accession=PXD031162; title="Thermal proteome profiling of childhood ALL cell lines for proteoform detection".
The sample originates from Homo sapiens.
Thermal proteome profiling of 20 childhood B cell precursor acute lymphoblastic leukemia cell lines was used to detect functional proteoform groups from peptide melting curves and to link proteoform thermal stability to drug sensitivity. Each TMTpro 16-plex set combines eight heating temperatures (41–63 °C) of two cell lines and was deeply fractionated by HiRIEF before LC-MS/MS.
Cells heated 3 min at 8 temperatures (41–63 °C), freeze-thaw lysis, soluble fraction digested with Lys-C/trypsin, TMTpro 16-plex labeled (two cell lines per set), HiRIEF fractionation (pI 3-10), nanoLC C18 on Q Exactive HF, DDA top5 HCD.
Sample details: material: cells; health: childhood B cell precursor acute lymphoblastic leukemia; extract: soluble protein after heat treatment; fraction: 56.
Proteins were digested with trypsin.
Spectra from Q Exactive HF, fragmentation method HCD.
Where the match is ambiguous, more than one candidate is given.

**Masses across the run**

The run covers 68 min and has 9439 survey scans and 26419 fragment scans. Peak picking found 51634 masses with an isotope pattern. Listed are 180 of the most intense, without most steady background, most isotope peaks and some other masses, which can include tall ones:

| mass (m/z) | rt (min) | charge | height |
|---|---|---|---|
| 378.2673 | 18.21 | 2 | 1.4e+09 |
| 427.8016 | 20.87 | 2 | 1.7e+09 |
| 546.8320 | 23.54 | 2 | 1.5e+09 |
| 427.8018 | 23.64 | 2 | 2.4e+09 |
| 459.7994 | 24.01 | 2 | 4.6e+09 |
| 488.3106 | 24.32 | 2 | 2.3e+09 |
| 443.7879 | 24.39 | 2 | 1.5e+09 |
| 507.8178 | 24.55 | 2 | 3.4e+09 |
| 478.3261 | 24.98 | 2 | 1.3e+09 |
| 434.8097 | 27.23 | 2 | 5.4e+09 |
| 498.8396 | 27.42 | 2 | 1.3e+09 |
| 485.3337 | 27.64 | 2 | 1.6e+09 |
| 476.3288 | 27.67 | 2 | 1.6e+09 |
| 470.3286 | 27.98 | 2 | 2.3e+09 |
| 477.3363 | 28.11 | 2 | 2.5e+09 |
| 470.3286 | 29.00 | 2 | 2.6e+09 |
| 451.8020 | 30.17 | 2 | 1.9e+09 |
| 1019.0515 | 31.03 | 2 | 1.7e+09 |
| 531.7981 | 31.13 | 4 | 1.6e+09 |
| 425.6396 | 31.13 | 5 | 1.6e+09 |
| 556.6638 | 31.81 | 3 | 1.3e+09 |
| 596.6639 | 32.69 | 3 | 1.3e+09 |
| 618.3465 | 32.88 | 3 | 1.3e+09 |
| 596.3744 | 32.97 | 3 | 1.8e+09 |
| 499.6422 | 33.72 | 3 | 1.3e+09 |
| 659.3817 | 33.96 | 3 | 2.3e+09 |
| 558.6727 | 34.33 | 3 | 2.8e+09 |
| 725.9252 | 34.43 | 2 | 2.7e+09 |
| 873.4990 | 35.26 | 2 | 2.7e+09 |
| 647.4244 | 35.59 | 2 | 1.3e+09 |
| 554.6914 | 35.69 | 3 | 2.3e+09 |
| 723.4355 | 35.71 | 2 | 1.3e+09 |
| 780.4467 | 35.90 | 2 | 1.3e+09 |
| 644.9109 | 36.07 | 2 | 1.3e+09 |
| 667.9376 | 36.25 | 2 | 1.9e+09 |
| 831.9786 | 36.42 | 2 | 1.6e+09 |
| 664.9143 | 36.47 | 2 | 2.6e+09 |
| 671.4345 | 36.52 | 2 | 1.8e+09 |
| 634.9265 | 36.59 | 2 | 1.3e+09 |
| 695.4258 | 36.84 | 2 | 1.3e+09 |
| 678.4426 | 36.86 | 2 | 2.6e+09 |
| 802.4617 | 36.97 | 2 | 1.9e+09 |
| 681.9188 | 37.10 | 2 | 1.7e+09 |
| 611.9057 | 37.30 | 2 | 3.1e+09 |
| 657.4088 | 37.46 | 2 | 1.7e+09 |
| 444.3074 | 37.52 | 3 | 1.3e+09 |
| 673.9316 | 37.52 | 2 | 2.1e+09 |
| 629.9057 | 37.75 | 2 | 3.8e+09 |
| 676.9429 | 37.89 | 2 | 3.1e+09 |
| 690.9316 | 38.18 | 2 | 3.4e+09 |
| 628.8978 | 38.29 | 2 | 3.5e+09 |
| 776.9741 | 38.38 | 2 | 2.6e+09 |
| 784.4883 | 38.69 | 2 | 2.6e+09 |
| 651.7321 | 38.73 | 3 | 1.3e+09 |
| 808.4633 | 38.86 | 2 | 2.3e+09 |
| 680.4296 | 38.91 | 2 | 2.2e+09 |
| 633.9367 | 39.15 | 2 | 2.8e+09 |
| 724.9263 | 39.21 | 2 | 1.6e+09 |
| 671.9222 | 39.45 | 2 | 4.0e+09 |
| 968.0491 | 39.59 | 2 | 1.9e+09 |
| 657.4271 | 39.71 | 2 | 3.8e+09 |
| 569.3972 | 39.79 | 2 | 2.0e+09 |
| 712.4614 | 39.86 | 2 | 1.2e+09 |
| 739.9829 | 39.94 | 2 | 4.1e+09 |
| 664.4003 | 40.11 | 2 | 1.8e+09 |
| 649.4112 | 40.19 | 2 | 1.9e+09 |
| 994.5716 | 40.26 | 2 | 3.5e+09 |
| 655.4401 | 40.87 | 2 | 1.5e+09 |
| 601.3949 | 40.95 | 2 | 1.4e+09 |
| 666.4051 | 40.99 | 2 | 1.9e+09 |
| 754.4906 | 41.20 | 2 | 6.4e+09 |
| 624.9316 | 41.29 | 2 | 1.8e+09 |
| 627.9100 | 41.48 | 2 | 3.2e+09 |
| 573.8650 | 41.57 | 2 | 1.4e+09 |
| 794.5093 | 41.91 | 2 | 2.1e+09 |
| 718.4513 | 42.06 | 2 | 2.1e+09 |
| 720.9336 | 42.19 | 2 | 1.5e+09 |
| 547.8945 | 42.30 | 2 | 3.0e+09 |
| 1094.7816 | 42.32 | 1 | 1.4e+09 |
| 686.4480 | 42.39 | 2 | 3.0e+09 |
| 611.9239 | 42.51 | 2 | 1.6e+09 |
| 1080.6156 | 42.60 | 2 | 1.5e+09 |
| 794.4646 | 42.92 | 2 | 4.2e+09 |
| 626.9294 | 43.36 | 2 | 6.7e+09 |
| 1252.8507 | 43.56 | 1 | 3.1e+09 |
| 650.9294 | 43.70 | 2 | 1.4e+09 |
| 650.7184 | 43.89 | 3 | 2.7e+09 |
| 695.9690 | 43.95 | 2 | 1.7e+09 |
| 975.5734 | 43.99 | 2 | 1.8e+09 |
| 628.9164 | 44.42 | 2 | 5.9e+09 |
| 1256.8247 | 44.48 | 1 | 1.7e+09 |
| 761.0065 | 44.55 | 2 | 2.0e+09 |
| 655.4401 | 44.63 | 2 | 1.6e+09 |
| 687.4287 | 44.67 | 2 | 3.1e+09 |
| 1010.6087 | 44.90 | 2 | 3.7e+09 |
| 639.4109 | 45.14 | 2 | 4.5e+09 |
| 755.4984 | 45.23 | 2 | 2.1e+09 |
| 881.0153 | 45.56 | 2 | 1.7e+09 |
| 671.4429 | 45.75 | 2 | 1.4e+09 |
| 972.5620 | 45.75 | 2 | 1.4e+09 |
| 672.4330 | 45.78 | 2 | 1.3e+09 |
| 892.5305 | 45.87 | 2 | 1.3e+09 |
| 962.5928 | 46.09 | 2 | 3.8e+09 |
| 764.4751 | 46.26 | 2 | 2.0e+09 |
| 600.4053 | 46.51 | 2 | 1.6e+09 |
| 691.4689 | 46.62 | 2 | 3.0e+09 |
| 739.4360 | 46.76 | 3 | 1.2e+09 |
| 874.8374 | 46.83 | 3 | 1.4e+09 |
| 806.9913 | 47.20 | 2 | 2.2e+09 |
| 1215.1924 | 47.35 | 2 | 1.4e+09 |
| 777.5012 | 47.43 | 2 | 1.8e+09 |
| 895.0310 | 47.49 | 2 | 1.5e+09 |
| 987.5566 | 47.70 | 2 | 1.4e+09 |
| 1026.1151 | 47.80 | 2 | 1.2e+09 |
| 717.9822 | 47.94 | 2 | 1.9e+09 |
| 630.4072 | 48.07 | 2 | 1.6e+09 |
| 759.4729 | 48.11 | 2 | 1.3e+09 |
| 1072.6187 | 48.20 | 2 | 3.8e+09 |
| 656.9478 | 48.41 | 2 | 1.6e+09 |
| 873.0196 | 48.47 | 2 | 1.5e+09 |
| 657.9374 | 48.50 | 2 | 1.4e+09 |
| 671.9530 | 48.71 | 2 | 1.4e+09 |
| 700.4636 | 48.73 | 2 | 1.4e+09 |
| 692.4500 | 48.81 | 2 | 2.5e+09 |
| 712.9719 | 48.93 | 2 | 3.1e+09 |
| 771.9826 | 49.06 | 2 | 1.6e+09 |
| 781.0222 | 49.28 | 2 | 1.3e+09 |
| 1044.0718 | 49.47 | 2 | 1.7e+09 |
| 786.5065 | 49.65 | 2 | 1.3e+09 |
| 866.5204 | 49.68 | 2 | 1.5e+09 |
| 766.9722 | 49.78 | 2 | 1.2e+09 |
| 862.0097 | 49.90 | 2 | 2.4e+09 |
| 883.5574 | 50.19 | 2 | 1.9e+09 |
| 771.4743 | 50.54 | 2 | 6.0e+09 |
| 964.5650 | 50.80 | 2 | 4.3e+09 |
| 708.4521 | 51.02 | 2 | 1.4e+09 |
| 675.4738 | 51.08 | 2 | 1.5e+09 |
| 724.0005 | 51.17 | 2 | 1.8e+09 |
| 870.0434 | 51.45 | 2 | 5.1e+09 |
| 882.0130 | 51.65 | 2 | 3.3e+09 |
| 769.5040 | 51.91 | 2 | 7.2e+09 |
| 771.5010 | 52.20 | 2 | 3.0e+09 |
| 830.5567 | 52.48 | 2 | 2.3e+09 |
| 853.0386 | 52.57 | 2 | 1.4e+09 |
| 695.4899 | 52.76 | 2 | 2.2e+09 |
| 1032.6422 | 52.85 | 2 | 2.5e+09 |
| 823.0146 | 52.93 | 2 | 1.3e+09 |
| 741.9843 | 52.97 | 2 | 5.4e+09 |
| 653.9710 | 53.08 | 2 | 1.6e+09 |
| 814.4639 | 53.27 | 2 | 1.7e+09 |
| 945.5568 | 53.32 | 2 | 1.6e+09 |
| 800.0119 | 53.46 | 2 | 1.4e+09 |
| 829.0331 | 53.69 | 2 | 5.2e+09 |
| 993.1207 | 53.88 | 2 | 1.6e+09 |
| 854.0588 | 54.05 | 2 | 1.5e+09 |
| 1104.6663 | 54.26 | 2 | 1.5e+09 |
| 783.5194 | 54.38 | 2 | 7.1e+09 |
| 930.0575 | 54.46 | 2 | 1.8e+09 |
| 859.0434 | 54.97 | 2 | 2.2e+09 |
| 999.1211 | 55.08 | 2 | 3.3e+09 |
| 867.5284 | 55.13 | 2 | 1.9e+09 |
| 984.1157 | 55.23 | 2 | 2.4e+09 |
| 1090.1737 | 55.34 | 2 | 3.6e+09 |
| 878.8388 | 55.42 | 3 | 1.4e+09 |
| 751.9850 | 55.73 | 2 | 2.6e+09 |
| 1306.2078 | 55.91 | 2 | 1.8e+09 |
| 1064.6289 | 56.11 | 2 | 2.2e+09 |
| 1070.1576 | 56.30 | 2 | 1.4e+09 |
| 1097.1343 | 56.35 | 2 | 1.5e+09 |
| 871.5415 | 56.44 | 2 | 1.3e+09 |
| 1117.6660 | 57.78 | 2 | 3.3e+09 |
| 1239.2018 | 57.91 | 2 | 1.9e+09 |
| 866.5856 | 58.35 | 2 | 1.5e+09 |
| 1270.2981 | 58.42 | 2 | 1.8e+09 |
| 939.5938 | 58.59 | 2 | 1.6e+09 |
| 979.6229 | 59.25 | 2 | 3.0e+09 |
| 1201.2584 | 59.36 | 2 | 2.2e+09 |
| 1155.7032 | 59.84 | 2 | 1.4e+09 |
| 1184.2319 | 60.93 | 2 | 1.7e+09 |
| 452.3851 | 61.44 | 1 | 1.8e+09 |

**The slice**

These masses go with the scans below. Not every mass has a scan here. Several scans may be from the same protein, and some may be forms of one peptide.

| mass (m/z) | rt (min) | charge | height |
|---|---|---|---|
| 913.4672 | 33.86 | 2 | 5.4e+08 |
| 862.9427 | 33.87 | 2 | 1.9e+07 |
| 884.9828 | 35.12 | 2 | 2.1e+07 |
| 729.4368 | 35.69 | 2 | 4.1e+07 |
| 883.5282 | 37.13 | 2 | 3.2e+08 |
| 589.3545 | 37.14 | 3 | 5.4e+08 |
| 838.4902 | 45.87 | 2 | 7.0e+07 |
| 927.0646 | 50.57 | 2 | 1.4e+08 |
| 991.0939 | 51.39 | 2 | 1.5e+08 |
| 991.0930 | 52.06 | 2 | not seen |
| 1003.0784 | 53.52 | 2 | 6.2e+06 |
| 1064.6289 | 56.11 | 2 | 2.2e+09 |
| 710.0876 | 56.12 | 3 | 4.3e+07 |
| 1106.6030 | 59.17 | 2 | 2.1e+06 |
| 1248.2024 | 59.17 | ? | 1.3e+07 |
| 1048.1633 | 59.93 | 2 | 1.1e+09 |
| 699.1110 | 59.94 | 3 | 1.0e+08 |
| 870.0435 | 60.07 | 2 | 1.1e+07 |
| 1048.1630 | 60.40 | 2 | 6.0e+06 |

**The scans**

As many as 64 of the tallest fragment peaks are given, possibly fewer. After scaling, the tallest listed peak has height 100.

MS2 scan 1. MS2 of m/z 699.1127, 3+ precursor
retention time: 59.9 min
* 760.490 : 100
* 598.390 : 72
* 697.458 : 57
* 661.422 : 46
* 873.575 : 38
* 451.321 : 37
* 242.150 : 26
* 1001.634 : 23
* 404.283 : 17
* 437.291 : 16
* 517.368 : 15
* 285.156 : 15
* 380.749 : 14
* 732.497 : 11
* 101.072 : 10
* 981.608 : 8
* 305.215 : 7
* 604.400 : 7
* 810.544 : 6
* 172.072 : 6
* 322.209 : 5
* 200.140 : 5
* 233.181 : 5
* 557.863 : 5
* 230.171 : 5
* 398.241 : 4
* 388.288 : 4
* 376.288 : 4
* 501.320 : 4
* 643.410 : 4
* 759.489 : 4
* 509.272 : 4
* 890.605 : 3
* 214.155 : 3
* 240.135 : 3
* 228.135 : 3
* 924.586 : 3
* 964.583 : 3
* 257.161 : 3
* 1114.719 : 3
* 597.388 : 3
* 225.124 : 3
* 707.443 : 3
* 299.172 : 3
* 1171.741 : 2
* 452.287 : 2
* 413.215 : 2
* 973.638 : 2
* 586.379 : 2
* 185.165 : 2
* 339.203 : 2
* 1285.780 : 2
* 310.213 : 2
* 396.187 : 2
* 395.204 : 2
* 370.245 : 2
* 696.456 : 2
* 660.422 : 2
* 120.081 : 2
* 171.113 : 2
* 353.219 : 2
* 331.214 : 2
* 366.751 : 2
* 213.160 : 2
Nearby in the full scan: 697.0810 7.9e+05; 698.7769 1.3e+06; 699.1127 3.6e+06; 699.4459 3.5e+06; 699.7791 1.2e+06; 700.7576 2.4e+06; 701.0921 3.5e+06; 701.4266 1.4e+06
Fragment matches: y1 +K(+304.21) (451.321) | y2 +F (598.390) | y3 +V (697.458) | y4 +I (810.544) | y5 +N (924.586) | y6 +G (981.608) | b1 +(+304.21)-V (404.283) | b2 +I (517.368) | b3 +S (604.400) | b4 +G (661.422) | b5 +V (760.490) | b6 +L (873.575) | b7 +Q (1001.634) | b8 +L (1114.719) | b9 +G (1171.741) | b10 +N (1285.780) | y6-NH3 (964.583) | b4-H2O (643.410) | a1 (376.288) | a5 (732.497) | a7 (973.638) | int. LG (171.113) | int. GN (172.072) | int. VL-CO (185.165) | int. NI-CO (200.140) | int. VL (213.160) | int. LQ-CO (214.155) | int. NI (228.135) | int. LQ (242.150) | int. LGN (285.156) | int. QLG (299.172) | int. GVLQ (398.241) | int. QLGN (413.215) | imm Q (101.072) | imm F (120.081) | tag ion (305.215)
Peptide candidates:
  (+304.21)-VISGVLQLGNIVFK(+304.21)	very strong, 99%
Source protein: Myosin-9 (MYH9, P35579)

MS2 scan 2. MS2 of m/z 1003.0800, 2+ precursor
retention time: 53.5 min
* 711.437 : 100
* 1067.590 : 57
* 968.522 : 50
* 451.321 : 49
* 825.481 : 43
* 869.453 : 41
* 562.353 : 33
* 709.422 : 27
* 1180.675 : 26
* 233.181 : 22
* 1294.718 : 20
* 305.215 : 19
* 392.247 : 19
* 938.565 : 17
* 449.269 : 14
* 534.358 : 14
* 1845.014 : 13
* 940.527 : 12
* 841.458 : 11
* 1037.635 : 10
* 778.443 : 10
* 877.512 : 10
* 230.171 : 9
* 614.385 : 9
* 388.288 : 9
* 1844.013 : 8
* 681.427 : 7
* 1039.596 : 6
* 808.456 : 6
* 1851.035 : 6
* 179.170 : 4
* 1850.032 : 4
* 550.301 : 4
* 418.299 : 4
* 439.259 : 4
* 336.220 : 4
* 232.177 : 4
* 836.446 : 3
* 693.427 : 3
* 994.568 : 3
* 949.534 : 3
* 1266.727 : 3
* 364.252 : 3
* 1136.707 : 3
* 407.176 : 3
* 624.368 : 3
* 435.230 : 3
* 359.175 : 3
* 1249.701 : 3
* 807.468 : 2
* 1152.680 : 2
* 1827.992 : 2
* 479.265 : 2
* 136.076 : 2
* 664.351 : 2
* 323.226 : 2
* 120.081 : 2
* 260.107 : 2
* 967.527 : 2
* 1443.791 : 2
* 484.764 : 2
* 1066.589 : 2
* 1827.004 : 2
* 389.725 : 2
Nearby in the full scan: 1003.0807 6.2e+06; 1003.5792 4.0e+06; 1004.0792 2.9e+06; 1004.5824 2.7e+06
Fragment matches: y1 +K(+304.21) (451.321) | y2 +Y (614.385) | y3 +P (711.437) | y4 +N (825.481) | y5 +I (938.565) | y6 +V (1037.635) | y7 +V (1136.707) | y9 +FC(+57.02) (1443.791) | b1 +(+304.21)-S (392.247) | b2 +G (449.269) | b3 +L (562.353) | b4 +F (709.422) | b5 +C(+57.02) (869.453) | b6 +V (968.522) | b7 +V (1067.590) | b8 +I (1180.675) | b9 +N (1294.718) | y3-H2O (693.427) | y4-H2O (807.468) | y4-NH3 (808.456) | a1 (364.252) | a3 (534.358) | a4 (681.427) | a5 (841.458) | a6 (940.527) | a7 (1039.596) | a8 (1152.680) | a9 (1266.727) | parent-NH3^2+ (994.568) | int. C(+57.02)V (260.107) | int. C(+57.02)VV (359.175) | int. FC(+57.02)V (407.176) | imm F (120.081) | imm Y (136.076) | tag ion (305.215)
Peptide candidates:
  (+304.21)-SGLFC(+57.02)VVINPYK(+304.21)	very strong, 99%
Source protein: Myosin-9 (MYH9, P35579) (or a close relative)

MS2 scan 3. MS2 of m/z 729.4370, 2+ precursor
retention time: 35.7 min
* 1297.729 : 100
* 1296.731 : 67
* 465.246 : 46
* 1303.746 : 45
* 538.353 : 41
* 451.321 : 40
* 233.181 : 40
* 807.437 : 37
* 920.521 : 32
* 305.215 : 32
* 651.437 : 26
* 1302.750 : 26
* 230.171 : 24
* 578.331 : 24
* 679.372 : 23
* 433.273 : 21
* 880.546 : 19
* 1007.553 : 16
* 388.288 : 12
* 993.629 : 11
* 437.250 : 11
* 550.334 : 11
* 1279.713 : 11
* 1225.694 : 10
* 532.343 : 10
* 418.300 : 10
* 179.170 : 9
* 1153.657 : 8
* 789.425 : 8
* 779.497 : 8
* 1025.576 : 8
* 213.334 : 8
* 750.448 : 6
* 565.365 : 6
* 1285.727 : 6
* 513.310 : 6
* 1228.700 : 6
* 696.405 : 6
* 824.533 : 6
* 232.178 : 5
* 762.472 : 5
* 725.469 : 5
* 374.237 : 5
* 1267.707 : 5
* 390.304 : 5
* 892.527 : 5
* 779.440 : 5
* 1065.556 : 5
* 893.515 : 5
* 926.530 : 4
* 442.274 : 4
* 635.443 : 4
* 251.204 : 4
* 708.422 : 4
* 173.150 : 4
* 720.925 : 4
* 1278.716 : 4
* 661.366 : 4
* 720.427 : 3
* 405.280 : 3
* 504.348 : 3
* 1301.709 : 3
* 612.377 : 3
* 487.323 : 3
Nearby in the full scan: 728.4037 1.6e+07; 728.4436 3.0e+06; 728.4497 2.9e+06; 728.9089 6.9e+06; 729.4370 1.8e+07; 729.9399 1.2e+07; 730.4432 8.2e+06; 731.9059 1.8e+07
Fragment matches: y1 +K(+304.21) (451.321) | y2 +S (538.353) | y3 +L (651.437) | y4 +Q (779.497) | y5 +T (880.546) | y6 +L (993.629) | b1 +(+304.21)-C(+57.02) (465.246) | b2 +L (578.331) | b3 +T (679.372) | b4 +Q (807.437) | b5 +L (920.521) | b6 +S (1007.553) | y4-NH3 (762.472) | b3-H2O (661.366) | b4-H2O (789.425) | a1 (437.250) | a2 (550.334) | a4 (779.440) | a5 (892.527) | parent-H2O^2+ (720.427) | parent-NH3^2+ (720.925) | tag ion (305.215)
Peptide candidates:
  (+304.21)-C(+57.02)LTQLSK(+304.21)	very strong, 99%
Source protein: Leupaxin (LPXN, O60711)

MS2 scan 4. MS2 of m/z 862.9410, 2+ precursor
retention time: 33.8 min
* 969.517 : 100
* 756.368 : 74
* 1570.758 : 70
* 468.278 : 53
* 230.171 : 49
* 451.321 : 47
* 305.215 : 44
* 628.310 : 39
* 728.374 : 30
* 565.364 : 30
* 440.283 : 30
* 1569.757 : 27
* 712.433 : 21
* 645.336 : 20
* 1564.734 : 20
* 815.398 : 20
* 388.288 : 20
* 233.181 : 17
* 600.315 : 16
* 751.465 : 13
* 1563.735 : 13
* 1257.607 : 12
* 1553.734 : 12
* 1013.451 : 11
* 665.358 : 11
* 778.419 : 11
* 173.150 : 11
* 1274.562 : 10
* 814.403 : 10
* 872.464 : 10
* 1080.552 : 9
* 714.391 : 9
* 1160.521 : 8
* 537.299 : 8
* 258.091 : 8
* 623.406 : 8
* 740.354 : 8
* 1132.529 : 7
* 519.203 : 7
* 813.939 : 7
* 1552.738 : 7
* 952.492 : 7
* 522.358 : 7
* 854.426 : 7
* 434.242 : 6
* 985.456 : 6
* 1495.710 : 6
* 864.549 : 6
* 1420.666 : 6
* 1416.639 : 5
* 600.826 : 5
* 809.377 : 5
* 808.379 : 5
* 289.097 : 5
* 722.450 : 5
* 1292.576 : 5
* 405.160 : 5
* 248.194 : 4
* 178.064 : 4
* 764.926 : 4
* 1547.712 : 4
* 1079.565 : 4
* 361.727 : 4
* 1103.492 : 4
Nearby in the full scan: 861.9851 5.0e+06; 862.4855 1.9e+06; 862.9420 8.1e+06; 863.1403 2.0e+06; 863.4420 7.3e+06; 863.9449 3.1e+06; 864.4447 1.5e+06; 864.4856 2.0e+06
Fragment matches: y1 +K(+304.21) (451.321) | y2 +N (565.364) | y3 +F (712.433) | y4 +C(+57.02) (872.464) | y5 +P (969.517) | y7 +C(+57.02)Q (1257.607) | b1 +(+304.21)-Y (468.278) | b2 +C(+57.02) (628.310) | b3 +Q (756.368) | b5 +PC(+57.02) (1013.451) | b6 +F (1160.521) | b7 +N (1274.562) | y5-NH3 (952.492) | y6-NH3 (1080.552) | a1 (440.283) | a2 (600.315) | a3 (728.374) | a5 (985.456) | a6 (1132.529) | parent-NH3^2+ (854.426) | int. PC(+57.02) (258.091) | int. C(+57.02)Q (289.097) | int. PC(+57.02)F (405.160) | int. PC(+57.02)FN (519.203) | tag ion (305.215)
Peptide candidates:
  (+304.21)-YC(+57.02)QPC(+57.02)FNK(+304.21)	very strong, 99%
Source protein: Leupaxin (LPXN, O60711)

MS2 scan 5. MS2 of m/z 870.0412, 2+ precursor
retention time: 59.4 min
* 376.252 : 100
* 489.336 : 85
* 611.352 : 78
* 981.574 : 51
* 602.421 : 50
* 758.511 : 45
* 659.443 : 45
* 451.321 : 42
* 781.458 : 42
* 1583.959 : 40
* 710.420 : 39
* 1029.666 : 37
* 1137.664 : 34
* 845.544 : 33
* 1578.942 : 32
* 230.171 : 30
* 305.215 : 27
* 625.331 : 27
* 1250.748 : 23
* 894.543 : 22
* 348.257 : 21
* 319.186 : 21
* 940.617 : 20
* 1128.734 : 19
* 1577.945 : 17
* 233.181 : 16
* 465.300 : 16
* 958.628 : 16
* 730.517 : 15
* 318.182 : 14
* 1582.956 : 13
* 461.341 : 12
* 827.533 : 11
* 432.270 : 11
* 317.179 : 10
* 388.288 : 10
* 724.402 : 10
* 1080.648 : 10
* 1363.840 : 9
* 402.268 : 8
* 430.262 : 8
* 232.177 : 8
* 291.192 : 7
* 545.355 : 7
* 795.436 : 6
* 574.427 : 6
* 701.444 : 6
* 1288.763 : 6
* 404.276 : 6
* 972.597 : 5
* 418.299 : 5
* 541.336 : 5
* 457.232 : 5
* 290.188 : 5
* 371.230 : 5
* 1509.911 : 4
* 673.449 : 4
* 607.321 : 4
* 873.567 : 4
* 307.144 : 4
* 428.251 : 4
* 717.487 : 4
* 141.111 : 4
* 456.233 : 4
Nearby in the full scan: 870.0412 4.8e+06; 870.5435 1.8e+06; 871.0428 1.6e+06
Fragment matches: y1 +K(+304.21) (451.321) | y2 +C(+57.02) (611.352) | y3 +V (710.420) | y4 +A (781.458) | y5 +L (894.543) | y6 +S (981.574) | y7 +V (1080.648) | y8 +G (1137.664) | y9 +L (1250.748) | y10 +I (1363.840) | b1 +(+304.21)-A (376.252) | b2 +I (489.336) | b3 +L (602.421) | b4 +G (659.443) | b5 +V (758.511) | b6 +S (845.544) | b7 +L (958.628) | b8 +A (1029.666) | b9 +V (1128.734) | b10 +C(+57.02) (1288.763) | b6-H2O (827.533) | b7-H2O (940.617) | a1 (348.257) | a2 (461.341) | a3 (574.427) | a5 (730.517) | int. VSLA (371.230) | tag ion (305.215)
Peptide candidates:
  (+304.21)-AILGVSLAVC(+57.02)K(+304.21)	very strong, 99%
Source protein: Alpha-enolase (ENO1, P06733) (or a close relative)

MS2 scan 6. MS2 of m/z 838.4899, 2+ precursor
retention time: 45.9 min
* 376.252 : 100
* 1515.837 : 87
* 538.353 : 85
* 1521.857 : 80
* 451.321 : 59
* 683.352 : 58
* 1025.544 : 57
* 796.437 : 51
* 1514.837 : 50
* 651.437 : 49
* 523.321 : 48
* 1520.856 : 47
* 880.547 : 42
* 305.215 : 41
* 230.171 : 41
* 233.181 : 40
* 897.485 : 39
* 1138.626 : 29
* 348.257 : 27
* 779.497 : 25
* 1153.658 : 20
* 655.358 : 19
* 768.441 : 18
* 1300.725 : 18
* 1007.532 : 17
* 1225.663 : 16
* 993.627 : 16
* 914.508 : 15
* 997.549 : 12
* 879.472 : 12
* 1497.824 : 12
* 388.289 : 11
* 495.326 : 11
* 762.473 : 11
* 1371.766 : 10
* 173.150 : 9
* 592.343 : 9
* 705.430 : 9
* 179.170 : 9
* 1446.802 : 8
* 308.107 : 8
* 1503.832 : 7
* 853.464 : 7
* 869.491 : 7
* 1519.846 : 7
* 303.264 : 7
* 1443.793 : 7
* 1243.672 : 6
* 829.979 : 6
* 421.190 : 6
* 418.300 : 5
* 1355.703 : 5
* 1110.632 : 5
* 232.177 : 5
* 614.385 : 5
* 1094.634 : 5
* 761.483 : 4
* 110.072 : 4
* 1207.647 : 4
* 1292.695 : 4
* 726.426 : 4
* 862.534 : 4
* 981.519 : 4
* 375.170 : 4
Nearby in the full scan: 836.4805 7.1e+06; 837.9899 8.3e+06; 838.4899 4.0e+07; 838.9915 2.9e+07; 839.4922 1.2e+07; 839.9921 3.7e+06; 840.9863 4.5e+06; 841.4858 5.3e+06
Relative to scan 3, this peptide measures about 218.11 Da heavier. Shared peaks include scan 3's y1, y2, y3, y4, y5 and y6. Moved by the same mass: that scan's b1 to 683.352 (b3 here), b2 to 796.437 (b4 here), b3 to 897.485 (b5 here), b4 to 1025.544 (b6 here), b5 to 1138.626 (b7 here).
Fragment matches: y1 +K(+304.21) (451.321) | y2 +S (538.353) | y3 +L (651.437) | y4 +Q (779.497) | y5 +T (880.547) | y6 +L (993.627) | y7 +C(+57.02) (1153.658) | y8 +F (1300.725) | b1 +(+304.21)-A (376.252) | b2 +F (523.321) | b3 +C(+57.02) (683.352) | b4 +L (796.437) | b5 +T (897.485) | b6 +Q (1025.544) | b7 +L (1138.626) | b8 +S (1225.663) | y4-H2O (761.483) | y4-NH3 (762.473) | y5-H2O (862.534) | b5-H2O (879.472) | b6-H2O (1007.532) | b8-H2O (1207.647) | a1 (348.257) | a2 (495.326) | a3 (655.358) | a4 (768.441) | a5 (869.491) | a6 (997.549) | a7 (1110.632) | parent-NH3^2+ (829.979) | int. FC(+57.02) (308.107) | int. C(+57.02)LT (375.170) | int. FC(+57.02)L (421.190) | tag ion (305.215)
Peptide candidates:
  (+304.21)-AFC(+57.02)LTQLSK(+304.21)	very strong, 99%
Source protein: Leupaxin (LPXN, O60711)

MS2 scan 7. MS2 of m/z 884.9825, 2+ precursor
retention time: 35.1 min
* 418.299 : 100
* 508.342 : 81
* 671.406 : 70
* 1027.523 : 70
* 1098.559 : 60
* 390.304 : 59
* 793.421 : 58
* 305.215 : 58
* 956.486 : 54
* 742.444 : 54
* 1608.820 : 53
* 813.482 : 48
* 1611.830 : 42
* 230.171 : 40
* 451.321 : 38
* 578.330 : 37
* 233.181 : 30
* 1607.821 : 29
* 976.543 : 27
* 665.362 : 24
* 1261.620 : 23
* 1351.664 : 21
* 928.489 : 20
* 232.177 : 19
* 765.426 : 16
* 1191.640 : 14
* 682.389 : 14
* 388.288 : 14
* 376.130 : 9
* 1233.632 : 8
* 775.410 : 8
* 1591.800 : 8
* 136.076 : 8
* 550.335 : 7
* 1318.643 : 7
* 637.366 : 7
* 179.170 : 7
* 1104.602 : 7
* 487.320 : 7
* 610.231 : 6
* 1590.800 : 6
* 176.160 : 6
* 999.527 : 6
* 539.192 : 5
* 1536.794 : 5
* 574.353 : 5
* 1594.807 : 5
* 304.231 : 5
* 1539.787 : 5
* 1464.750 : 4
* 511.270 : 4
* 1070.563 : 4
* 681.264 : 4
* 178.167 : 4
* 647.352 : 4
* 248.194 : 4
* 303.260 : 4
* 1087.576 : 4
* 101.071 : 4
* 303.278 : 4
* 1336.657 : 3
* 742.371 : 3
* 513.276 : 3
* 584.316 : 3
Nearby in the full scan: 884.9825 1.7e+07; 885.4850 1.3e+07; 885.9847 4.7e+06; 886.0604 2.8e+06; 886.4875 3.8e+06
Fragment matches: y1 +K(+304.21) (451.321) | y2 +G (508.342) | y3 +Y (671.406) | y4 +A (742.444) | y5 +A (813.482) | y6 +Y (976.543) | y7 +Q (1104.602) | y8 +S (1191.640) | y9 +C(+57.02) (1351.664) | b1 +(+304.21)-I (418.299) | b2 +C(+57.02) (578.330) | b3 +S (665.362) | b4 +Q (793.421) | b5 +Y (956.486) | b6 +A (1027.523) | b7 +A (1098.559) | b8 +Y (1261.620) | b9 +G (1318.643) | y7-NH3 (1087.576) | b3-H2O (647.352) | b4-H2O (775.410) | a1 (390.304) | a2 (550.335) | a3 (637.366) | a4 (765.426) | a5 (928.489) | a6 (999.527) | a7 (1070.563) | a8 (1233.632) | int. C(+57.02)SQ (376.130) | int. C(+57.02)SQY (539.192) | imm Q (101.071) | imm Y (136.076) | tag ion (305.215)
Peptide candidates:
  (+304.21)-IC(+57.02)SQYAAYGK(+304.21)	very strong, 99%
Source protein: Vitamin D-binding protein (GC, Q3MHN5, Bos taurus), a common contaminant

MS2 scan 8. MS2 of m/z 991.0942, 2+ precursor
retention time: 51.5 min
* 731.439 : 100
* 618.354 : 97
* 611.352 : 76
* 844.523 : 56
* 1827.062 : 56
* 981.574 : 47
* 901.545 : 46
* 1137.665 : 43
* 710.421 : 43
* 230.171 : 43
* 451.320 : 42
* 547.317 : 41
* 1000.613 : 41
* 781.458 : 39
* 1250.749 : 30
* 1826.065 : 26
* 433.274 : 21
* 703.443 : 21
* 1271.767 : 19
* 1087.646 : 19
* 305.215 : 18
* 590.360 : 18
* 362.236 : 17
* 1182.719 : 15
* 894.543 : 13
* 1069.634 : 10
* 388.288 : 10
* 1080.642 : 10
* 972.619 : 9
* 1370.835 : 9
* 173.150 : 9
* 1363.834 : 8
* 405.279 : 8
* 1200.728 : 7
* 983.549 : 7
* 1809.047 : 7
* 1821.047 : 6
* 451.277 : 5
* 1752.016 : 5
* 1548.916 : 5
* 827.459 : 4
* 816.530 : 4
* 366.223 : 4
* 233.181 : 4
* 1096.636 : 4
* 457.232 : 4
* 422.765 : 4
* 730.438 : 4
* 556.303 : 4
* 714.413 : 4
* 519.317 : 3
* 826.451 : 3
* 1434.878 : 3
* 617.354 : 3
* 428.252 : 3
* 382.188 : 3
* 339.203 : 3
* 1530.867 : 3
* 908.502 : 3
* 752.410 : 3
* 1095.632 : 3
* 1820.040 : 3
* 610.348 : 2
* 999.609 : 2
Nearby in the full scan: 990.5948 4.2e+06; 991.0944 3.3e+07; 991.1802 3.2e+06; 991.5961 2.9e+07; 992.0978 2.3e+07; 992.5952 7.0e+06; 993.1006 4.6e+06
Relative to scan 5, the neutral mass is about 242.11 Da heavier. Shared peaks include that scan's y3, y4, y5, y6, y7, y8, y9 and y10. Shifted by that mass: scan 5's b1 to 618.354 (b4 here), b2 to 731.439 (b5 here), b3 to 844.523 (b6 here), b4 to 901.545 (b7 here), b5 to 1000.613 (b8 here).
Fragment matches: y1 +K(+304.21) (451.320) | y2 +C(+57.02) (611.352) | y3 +V (710.421) | y4 +A (781.458) | y5 +L (894.543) | y6 +S (981.574) | y7 +V (1080.642) | y8 +G (1137.665) | y9 +L (1250.749) | y10 +I (1363.834) | y11 +A (1434.878) | y12 +N (1548.916) | b1 +(+304.21)-G (362.236) | b2 +A (433.274) | b3 +N (547.317) | b4 +A (618.354) | b5 +I (731.439) | b6 +L (844.523) | b7 +G (901.545) | b8 +V (1000.613) | b9 +S (1087.646) | b10 +L (1200.728) | b11 +A (1271.767) | b12 +V (1370.835) | b13 +C(+57.02) (1530.867) | b5-NH3 (714.413) | b9-H2O (1069.634) | b10-H2O (1182.719) | a2 (405.279) | a3 (519.317) | a4 (590.360) | a5 (703.443) | a6 (816.530) | a8 (972.619) | tag ion (305.215)
Peptide candidates:
  (+304.21)-GANAILGVSLAVC(+57.02)K(+304.21)	very strong, 99%
Source protein: Alpha-enolase (ENO1, P06733) (or a close relative)

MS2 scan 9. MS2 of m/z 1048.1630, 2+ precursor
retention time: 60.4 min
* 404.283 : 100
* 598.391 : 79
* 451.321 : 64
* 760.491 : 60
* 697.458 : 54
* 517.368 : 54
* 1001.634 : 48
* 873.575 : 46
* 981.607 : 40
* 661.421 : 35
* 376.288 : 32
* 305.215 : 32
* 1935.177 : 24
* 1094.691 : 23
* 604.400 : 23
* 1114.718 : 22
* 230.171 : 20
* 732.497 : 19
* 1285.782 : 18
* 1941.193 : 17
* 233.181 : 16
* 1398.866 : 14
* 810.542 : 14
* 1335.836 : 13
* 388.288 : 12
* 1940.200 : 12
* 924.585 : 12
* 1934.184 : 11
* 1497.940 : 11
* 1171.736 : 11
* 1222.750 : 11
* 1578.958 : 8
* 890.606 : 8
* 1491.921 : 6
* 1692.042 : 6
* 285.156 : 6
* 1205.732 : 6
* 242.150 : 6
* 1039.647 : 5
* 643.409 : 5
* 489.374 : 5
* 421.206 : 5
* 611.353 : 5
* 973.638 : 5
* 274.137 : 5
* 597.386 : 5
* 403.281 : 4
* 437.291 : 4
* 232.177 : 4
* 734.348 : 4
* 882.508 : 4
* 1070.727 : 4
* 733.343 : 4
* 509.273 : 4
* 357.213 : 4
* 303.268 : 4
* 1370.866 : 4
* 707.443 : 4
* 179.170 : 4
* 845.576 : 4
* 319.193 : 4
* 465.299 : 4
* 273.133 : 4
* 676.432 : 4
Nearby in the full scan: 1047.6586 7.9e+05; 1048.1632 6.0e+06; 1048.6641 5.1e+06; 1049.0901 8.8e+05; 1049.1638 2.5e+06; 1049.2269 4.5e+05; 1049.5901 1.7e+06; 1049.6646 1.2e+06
The same neutral mass as scan 1, in a different charge state. The peaks in common include that scan's b9, b10, y1, y2, y3, y4, y5 and y6.
Fragment matches: y1 +K(+304.21) (451.321) | y2 +F (598.391) | y3 +V (697.458) | y4 +I (810.542) | y5 +N (924.585) | y6 +G (981.607) | y7 +L (1094.691) | y8 +Q (1222.750) | y9 +L (1335.836) | y11 +GV (1491.921) | y12 +S (1578.958) | y13 +I (1692.042) | b1 +(+304.21)-V (404.283) | b2 +I (517.368) | b3 +S (604.400) | b4 +G (661.421) | b5 +V (760.491) | b6 +L (873.575) | b7 +Q (1001.634) | b8 +L (1114.718) | b9 +G (1171.736) | b10 +N (1285.782) | b11 +I (1398.866) | b12 +V (1497.940) | y8-NH3 (1205.732) | b4-H2O (643.409) | a1 (376.288) | a2 (489.374) | a5 (732.497) | a6 (845.576) | a7 (973.638) | a11 (1370.866) | parent-NH3^2+ (1039.647) | int. LQ (242.150) | int. LGN (285.156) | int. ISGV (357.213) | tag ion (305.215)
Peptide candidates:
  (+304.21)-VISGVLQLGNIVFK(+304.21)	very strong, 99%
Source protein: Myosin-9 (MYH9, P35579)

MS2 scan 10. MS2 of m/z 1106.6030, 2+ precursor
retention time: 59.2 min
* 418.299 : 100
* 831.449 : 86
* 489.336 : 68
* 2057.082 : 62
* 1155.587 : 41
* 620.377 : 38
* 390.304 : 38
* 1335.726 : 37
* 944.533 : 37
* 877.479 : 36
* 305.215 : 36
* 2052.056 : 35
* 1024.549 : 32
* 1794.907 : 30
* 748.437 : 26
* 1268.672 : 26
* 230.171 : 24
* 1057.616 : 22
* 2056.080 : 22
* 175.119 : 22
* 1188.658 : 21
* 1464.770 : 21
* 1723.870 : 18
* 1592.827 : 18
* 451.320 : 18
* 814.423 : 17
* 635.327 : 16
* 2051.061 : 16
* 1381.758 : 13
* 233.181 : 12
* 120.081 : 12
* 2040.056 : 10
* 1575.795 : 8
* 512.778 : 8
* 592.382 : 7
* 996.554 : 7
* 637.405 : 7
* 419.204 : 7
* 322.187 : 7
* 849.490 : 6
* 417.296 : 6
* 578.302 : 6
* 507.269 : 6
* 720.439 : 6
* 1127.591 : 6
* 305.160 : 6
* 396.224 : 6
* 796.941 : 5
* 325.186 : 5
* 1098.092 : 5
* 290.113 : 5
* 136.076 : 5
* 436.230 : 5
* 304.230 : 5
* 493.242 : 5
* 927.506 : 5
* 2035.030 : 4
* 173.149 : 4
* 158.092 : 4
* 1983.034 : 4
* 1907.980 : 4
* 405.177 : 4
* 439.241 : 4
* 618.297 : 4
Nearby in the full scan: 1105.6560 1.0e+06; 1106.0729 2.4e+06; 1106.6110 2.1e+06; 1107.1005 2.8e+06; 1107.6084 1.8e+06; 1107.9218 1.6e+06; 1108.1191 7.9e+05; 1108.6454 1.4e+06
Fragment matches: y1 +R (175.119) | y2 +F (322.187) | y3 +N (436.230) | y4 +A (507.269) | y5 +A (578.302) | y6 +G (635.327) | y8 +PV (831.449) | y9 +L (944.533) | y10 +I (1057.616) | y11 +M (1188.658) | y12 +F (1335.726) | y13 +E (1464.770) | y14 +Q (1592.827) | y15 +M (1723.870) | y16 +A (1794.907) | b1 +(+304.21)-L (418.299) | b2 +A (489.336) | b3 +M (620.377) | b4 +Q (748.437) | b5 +E (877.479) | b6 +F (1024.549) | b7 +M (1155.587) | b8 +I (1268.672) | b9 +L (1381.758) | y1-NH3 (158.092) | y2-NH3 (305.160) | y3-NH3 (419.204) | y6-NH3 (618.297) | y8-NH3 (814.423) | y9-NH3 (927.506) | y14-NH3 (1575.795) | a1 (390.304) | a3 (592.382) | a4 (720.439) | a5 (849.490) | a6 (996.554) | a7 (1127.591) | parent-NH3^2+ (1098.092) | int. PVGA (325.186) | int. PVGAA (396.224) | int. QEF (405.177) | imm F (120.081) | tag ion (305.215)
Peptide candidates:
  (+304.21)-LAMQEFMILPVGAANFR	very strong, 99%
Source protein: Alpha-enolase (ENO1, P06733)

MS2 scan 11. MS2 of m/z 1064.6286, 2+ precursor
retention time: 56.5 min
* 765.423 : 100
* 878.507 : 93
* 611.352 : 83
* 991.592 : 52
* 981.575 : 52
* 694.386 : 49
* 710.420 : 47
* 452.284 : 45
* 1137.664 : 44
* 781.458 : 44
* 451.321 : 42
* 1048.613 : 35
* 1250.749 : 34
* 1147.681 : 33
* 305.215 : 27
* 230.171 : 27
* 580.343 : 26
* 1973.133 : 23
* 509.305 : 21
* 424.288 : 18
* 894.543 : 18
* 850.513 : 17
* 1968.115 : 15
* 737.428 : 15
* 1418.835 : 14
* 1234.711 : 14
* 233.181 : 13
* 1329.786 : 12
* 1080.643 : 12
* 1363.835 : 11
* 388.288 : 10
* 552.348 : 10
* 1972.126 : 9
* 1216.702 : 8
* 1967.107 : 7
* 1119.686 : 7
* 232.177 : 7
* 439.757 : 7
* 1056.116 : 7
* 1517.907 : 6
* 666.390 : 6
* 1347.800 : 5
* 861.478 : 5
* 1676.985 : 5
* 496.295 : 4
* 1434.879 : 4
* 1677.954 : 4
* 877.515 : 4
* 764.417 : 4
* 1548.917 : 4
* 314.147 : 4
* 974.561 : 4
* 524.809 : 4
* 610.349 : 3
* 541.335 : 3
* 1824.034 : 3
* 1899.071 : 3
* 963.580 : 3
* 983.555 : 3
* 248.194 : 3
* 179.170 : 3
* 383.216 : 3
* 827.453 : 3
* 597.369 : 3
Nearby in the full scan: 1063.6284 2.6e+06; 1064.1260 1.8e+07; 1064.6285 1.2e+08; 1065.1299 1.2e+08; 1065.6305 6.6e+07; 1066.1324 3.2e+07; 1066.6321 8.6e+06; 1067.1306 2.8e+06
Against scan 8, the neutral mass is about 147.07 Da heavier. Shared peaks include that scan's y5, y6, y7, y8, y9, y10, y11 and y12. Shifted by that mass: that scan's b1 to 509.305 (b2 here), b2 to 580.343 (b3 here), b3 to 694.386 (b4 here), b4 to 765.423 (b5 here), b5 to 878.507 (b6 here).
Fragment matches: y1 +K(+304.21) (451.321) | y2 +C(+57.02) (611.352) | y3 +V (710.420) | y4 +A (781.458) | y5 +L (894.543) | y6 +S (981.575) | y7 +V (1080.643) | y8 +G (1137.664) | y9 +L (1250.749) | y10 +I (1363.835) | y11 +A (1434.879) | y12 +N (1548.917) | y14 +GA (1676.985) | b1 +(+304.21)-F (452.284) | b2 +G (509.305) | b3 +A (580.343) | b4 +N (694.386) | b5 +A (765.423) | b6 +I (878.507) | b7 +L (991.592) | b8 +G (1048.613) | b9 +V (1147.681) | b10 +S (1234.711) | b11 +L (1347.800) | b12 +A (1418.835) | b13 +V (1517.907) | y5-NH3 (877.515) | b6-NH3 (861.478) | b7-NH3 (974.561) | b10-H2O (1216.702) | b11-H2O (1329.786) | a1 (424.288) | a3 (552.348) | a4 (666.390) | a5 (737.428) | a6 (850.513) | a9 (1119.686) | parent-NH3^2+ (1056.116) | int. GANA (314.147) | tag ion (305.215)
Peptide candidates:
  (+304.21)-FGANAILGVSLAVC(+57.02)K(+304.21)	very strong, 99%
Source protein: Alpha-enolase (ENO1, P06733) (or a close relative)

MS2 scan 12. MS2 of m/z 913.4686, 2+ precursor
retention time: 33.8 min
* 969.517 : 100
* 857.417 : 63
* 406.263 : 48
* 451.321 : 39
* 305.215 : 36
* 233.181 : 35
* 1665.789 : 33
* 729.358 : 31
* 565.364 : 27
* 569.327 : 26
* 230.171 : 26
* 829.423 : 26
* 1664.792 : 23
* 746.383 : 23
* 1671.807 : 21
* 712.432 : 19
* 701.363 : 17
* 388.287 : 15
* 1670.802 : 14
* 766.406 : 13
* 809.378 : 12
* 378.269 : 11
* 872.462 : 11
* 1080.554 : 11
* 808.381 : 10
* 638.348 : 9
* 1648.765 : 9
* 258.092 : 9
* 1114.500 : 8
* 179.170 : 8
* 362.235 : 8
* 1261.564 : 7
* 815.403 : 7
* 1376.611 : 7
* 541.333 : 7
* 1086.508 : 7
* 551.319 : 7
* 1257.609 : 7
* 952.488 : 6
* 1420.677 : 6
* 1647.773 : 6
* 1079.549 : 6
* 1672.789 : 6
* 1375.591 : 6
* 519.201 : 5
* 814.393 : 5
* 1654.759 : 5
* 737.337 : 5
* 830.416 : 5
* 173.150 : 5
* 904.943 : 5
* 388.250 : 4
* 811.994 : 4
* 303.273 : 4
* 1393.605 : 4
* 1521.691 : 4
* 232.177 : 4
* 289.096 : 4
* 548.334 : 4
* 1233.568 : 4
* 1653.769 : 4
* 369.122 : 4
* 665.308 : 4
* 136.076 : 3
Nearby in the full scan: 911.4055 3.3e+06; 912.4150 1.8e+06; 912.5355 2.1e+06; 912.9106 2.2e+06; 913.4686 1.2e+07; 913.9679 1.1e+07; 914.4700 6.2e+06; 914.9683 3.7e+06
Against scan 4, this peptide measures about 101.06 Da heavier. The two peak together, so the shorter may have broken off the longer in the ion source. Shared peaks include scan 4's y1, y2, y3, y4, y5 and y7. Moved by the same mass: scan 4's b1 to 569.327 (b2 here), b2 to 729.358 (b3 here), b3 to 857.417 (b4 here), b5 to 1114.500 (b6 here), b6 to 1261.564 (b7 here).
Fragment matches: y1 +K(+304.21) (451.321) | y2 +N (565.364) | y3 +F (712.432) | y4 +C(+57.02) (872.462) | y5 +P (969.517) | y7 +C(+57.02)Q (1257.609) | y8 +Y (1420.677) | b1 +(+304.21)-T (406.263) | b2 +Y (569.327) | b3 +C(+57.02) (729.358) | b4 +Q (857.417) | b6 +PC(+57.02) (1114.500) | b7 +F (1261.564) | y2-NH3 (548.334) | y5-NH3 (952.488) | y6-NH3 (1080.554) | b2-H2O (551.319) | a1 (378.269) | a2 (541.333) | a3 (701.363) | a4 (829.423) | a6 (1086.508) | a7 (1233.568) | int. PC(+57.02) (258.092) | int. C(+57.02)Q (289.096) | int. PC(+57.02)FN (519.201) | imm Y (136.076) | tag ion (305.215)
Peptide candidates:
  (+304.21)-TYC(+57.02)QPC(+57.02)FNK(+304.21)	very strong, 99%
Source protein: Leupaxin (LPXN, O60711)

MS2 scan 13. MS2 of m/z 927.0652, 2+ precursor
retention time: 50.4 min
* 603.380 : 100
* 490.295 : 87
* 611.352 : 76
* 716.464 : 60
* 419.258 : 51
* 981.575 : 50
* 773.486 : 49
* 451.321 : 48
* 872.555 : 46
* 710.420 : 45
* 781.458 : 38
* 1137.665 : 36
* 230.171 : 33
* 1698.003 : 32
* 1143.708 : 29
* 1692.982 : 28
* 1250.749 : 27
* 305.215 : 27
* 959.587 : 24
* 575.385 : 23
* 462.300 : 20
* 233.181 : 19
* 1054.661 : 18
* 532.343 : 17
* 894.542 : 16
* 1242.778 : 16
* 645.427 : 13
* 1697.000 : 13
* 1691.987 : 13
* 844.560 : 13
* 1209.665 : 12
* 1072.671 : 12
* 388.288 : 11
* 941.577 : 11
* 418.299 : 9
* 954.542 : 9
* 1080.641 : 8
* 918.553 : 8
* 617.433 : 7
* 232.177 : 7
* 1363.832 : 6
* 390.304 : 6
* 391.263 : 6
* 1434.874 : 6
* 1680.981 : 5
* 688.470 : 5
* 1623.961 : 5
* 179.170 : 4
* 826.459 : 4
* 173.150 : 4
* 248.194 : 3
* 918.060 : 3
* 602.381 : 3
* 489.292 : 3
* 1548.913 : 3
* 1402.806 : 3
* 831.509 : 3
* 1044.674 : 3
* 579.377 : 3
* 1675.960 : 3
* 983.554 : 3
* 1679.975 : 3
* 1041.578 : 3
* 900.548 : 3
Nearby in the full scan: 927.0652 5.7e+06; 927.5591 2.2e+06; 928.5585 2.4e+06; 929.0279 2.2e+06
Against scan 5, this peptide measures about 114.05 Da heavier. Recurring here: that scan's y3, y4, y5, y6, y7, y8, y9 and y10. Shifted by that mass: that scan's b1 to 490.295 (b2 here), b2 to 603.380 (b3 here), b3 to 716.464 (b4 here), b4 to 773.486 (b5 here), b5 to 872.555 (b6 here).
Fragment matches: y1 +K(+304.21) (451.321) | y2 +C(+57.02) (611.352) | y3 +V (710.420) | y4 +A (781.458) | y5 +L (894.542) | y6 +S (981.575) | y7 +V (1080.641) | y8 +G (1137.665) | y9 +L (1250.749) | y10 +I (1363.832) | y11 +A (1434.874) | b1 +(+304.21)-N (419.258) | b2 +A (490.295) | b3 +I (603.380) | b4 +L (716.464) | b5 +G (773.486) | b6 +V (872.555) | b7 +S (959.587) | b8 +L (1072.671) | b9 +A (1143.708) | b10 +V (1242.778) | b11 +C(+57.02) (1402.806) | b7-H2O (941.577) | b8-H2O (1054.661) | a1 (391.263) | a2 (462.300) | a3 (575.385) | a4 (688.470) | a6 (844.560) | a8 (1044.674) | parent-H2O^2+ (918.060) | parent-NH3^2+ (918.553) | tag ion (305.215)
Peptide candidates:
  (+304.21)-NAILGVSLAVC(+57.02)K(+304.21)	very strong, 99%
Source protein: Alpha-enolase (ENO1, P06733) (or a close relative)

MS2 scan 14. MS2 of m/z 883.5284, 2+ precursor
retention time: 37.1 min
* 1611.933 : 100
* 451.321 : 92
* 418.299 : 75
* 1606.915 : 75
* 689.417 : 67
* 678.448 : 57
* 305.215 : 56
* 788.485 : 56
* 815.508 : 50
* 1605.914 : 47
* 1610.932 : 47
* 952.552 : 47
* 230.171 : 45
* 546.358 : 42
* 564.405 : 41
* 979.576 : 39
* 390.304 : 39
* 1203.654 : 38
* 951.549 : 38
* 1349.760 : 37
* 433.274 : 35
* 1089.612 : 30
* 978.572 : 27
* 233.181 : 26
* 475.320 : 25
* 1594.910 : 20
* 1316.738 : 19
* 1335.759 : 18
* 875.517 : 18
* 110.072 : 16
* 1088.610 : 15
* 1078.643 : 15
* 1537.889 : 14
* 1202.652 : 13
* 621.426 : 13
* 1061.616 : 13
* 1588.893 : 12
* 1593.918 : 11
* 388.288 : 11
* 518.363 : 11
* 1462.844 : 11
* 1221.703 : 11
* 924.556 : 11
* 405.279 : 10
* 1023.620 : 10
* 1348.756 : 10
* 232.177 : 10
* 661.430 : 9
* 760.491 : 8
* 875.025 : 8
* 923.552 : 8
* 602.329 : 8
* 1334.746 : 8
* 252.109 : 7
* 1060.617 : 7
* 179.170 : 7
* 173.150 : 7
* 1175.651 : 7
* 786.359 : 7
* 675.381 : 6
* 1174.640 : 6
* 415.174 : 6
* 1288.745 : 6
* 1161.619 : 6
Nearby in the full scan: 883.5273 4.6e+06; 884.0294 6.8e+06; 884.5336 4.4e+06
Fragment matches: y1 +K(+304.21) (451.321) | y2 +L (564.405) | y3 +N (678.448) | y4 +H (815.508) | y5 +Y (978.572) | y9 (1348.756) | b1 +(+304.21)-I (418.299) | b2 +G (475.320) | b3 +A (546.358) | b4 +E(+14.02) (689.417) | b5 +V (788.485) | b6 +Y (951.549) | b7 +H (1088.610) | b8 +N (1202.652) | y6-NH3 (1060.617) | a1 (390.304) | a3 (518.363) | a5 (760.491) | a6 (923.552) | int. HN (252.109) | int. YHN (415.174) | imm H (110.072) | tag ion (305.215)
Peptide candidates:
  (+304.21)-IGAE(+14.02)VYHNLK(+304.21)	strong, 90%
Source protein: Alpha-enolase (ENO1, P06733)

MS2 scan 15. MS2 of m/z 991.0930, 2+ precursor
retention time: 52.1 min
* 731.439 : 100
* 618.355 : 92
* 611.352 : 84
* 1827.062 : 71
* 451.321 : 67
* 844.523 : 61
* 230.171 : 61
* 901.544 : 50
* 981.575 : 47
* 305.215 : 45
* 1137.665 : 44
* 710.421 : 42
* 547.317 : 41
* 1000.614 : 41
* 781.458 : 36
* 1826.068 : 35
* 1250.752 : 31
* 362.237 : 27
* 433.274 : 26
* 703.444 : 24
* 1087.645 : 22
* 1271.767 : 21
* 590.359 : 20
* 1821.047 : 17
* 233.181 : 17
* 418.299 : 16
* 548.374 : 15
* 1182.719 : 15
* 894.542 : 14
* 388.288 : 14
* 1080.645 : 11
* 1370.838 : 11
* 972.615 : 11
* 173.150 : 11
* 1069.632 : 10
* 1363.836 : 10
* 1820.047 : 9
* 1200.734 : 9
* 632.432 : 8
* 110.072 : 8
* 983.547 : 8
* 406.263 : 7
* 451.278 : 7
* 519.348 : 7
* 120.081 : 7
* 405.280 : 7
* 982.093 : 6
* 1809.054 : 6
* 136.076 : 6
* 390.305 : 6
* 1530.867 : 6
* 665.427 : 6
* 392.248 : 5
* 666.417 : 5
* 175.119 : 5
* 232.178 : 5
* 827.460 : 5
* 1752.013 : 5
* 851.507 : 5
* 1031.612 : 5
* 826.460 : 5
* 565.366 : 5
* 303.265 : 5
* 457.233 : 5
The same precursor as scan 8. The peaks in common include that scan's y3, y4, y5, y6, y7, y8, y9 and y10.
Fragment matches: y1 +K(+304.21) (451.321) | y2 +C(+57.02) (611.352) | y3 +V (710.421) | y4 +A (781.458) | y5 +L (894.542) | y6 +S (981.575) | y7 +V (1080.645) | y8 +G (1137.665) | y9 +L (1250.752) | y10 +I (1363.836) | b1 +(+304.21)-G (362.237) | b2 +A (433.274) | b3 +N (547.317) | b4 +A (618.355) | b5 +I (731.439) | b6 +L (844.523) | b7 +G (901.544) | b8 +V (1000.614) | b9 +S (1087.645) | b10 +L (1200.734) | b11 +A (1271.767) | b12 +V (1370.838) | b13 +C(+57.02) (1530.867) | b9-H2O (1069.632) | b10-H2O (1182.719) | a2 (405.280) | a4 (590.359) | a5 (703.444) | a8 (972.615) | parent-H2O^2+ (982.093) | tag ion (305.215)
Peptide candidates:
  (+304.21)-GANAILGVSLAVC(+57.02)K(+304.21)	very strong, 99%
Source protein: Alpha-enolase (ENO1, P06733) (or a close relative)

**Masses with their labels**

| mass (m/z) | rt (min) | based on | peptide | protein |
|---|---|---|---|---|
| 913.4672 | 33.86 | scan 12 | (+304.21)-TYC(+57.02)QPC(+57.02)FNK(+304.21) | LPXN |
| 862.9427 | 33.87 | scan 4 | (+304.21)-YC(+57.02)QPC(+57.02)FNK(+304.21) | LPXN |
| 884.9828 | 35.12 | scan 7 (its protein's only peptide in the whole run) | (+304.21)-IC(+57.02)SQYAAYGK(+304.21) | GC of Bos taurus, a contaminant (rests on one peptide) |
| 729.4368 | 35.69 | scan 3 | (+304.21)-C(+57.02)LTQLSK(+304.21) | LPXN |
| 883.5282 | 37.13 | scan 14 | (+304.21)-IGAE(+14.02)VYHNLK(+304.21) | ENO1 |
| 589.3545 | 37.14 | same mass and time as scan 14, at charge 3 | (+304.21)-IGAE(+14.02)VYHNLK(+304.21) | ENO1 |
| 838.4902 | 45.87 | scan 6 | (+304.21)-AFC(+57.02)LTQLSK(+304.21) | LPXN |
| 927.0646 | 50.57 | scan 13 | (+304.21)-NAILGVSLAVC(+57.02)K(+304.21) | ENO1 (or a close relative) |
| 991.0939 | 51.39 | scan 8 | (+304.21)-GANAILGVSLAVC(+57.02)K(+304.21) | ENO1 (or a close relative) |
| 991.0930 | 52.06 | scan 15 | (+304.21)-GANAILGVSLAVC(+57.02)K(+304.21) | ENO1 (or a close relative) |
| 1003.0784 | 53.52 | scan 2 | (+304.21)-SGLFC(+57.02)VVINPYK(+304.21) | MYH9 (or a close relative) |
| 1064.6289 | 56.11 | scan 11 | (+304.21)-FGANAILGVSLAVC(+57.02)K(+304.21) | ENO1 (or a close relative) |
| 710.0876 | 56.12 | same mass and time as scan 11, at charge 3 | (+304.21)-FGANAILGVSLAVC(+57.02)K(+304.21) | ENO1 (or a close relative) |
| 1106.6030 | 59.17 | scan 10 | (+304.21)-LAMQEFMILPVGAANFR | ENO1 |
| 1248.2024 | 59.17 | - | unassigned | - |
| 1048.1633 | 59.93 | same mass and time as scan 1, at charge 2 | (+304.21)-VISGVLQLGNIVFK(+304.21) | MYH9 |
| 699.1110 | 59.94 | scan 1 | (+304.21)-VISGVLQLGNIVFK(+304.21) | MYH9 |
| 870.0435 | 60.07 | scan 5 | (+304.21)-AILGVSLAVC(+57.02)K(+304.21) | ENO1 (or a close relative) |
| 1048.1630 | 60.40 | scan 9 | (+304.21)-VISGVLQLGNIVFK(+304.21) | MYH9 |

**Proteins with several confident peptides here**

- Scans 1, 2 and 9: 2 peptides of Myosin-9 (MYH9, P35579). These scans cover residues 114-125 and 342-355 of its 1960 residues. 1 of the peptides could also come from a close relative.
- Scans 3, 4, 6 and 12: 4 peptides of Leupaxin (LPXN, O60711). These scans cover residues 356-364 and 374-382 of its 386 residues.
- Scans 5, 8, 10, 11, 13, 14 and 15: 6 peptides of Alpha-enolase (ENO1, P06733). These scans cover residues 106-120, 163-179 and 184-193 of its 434 residues. 4 of the peptides could also come from a close relative.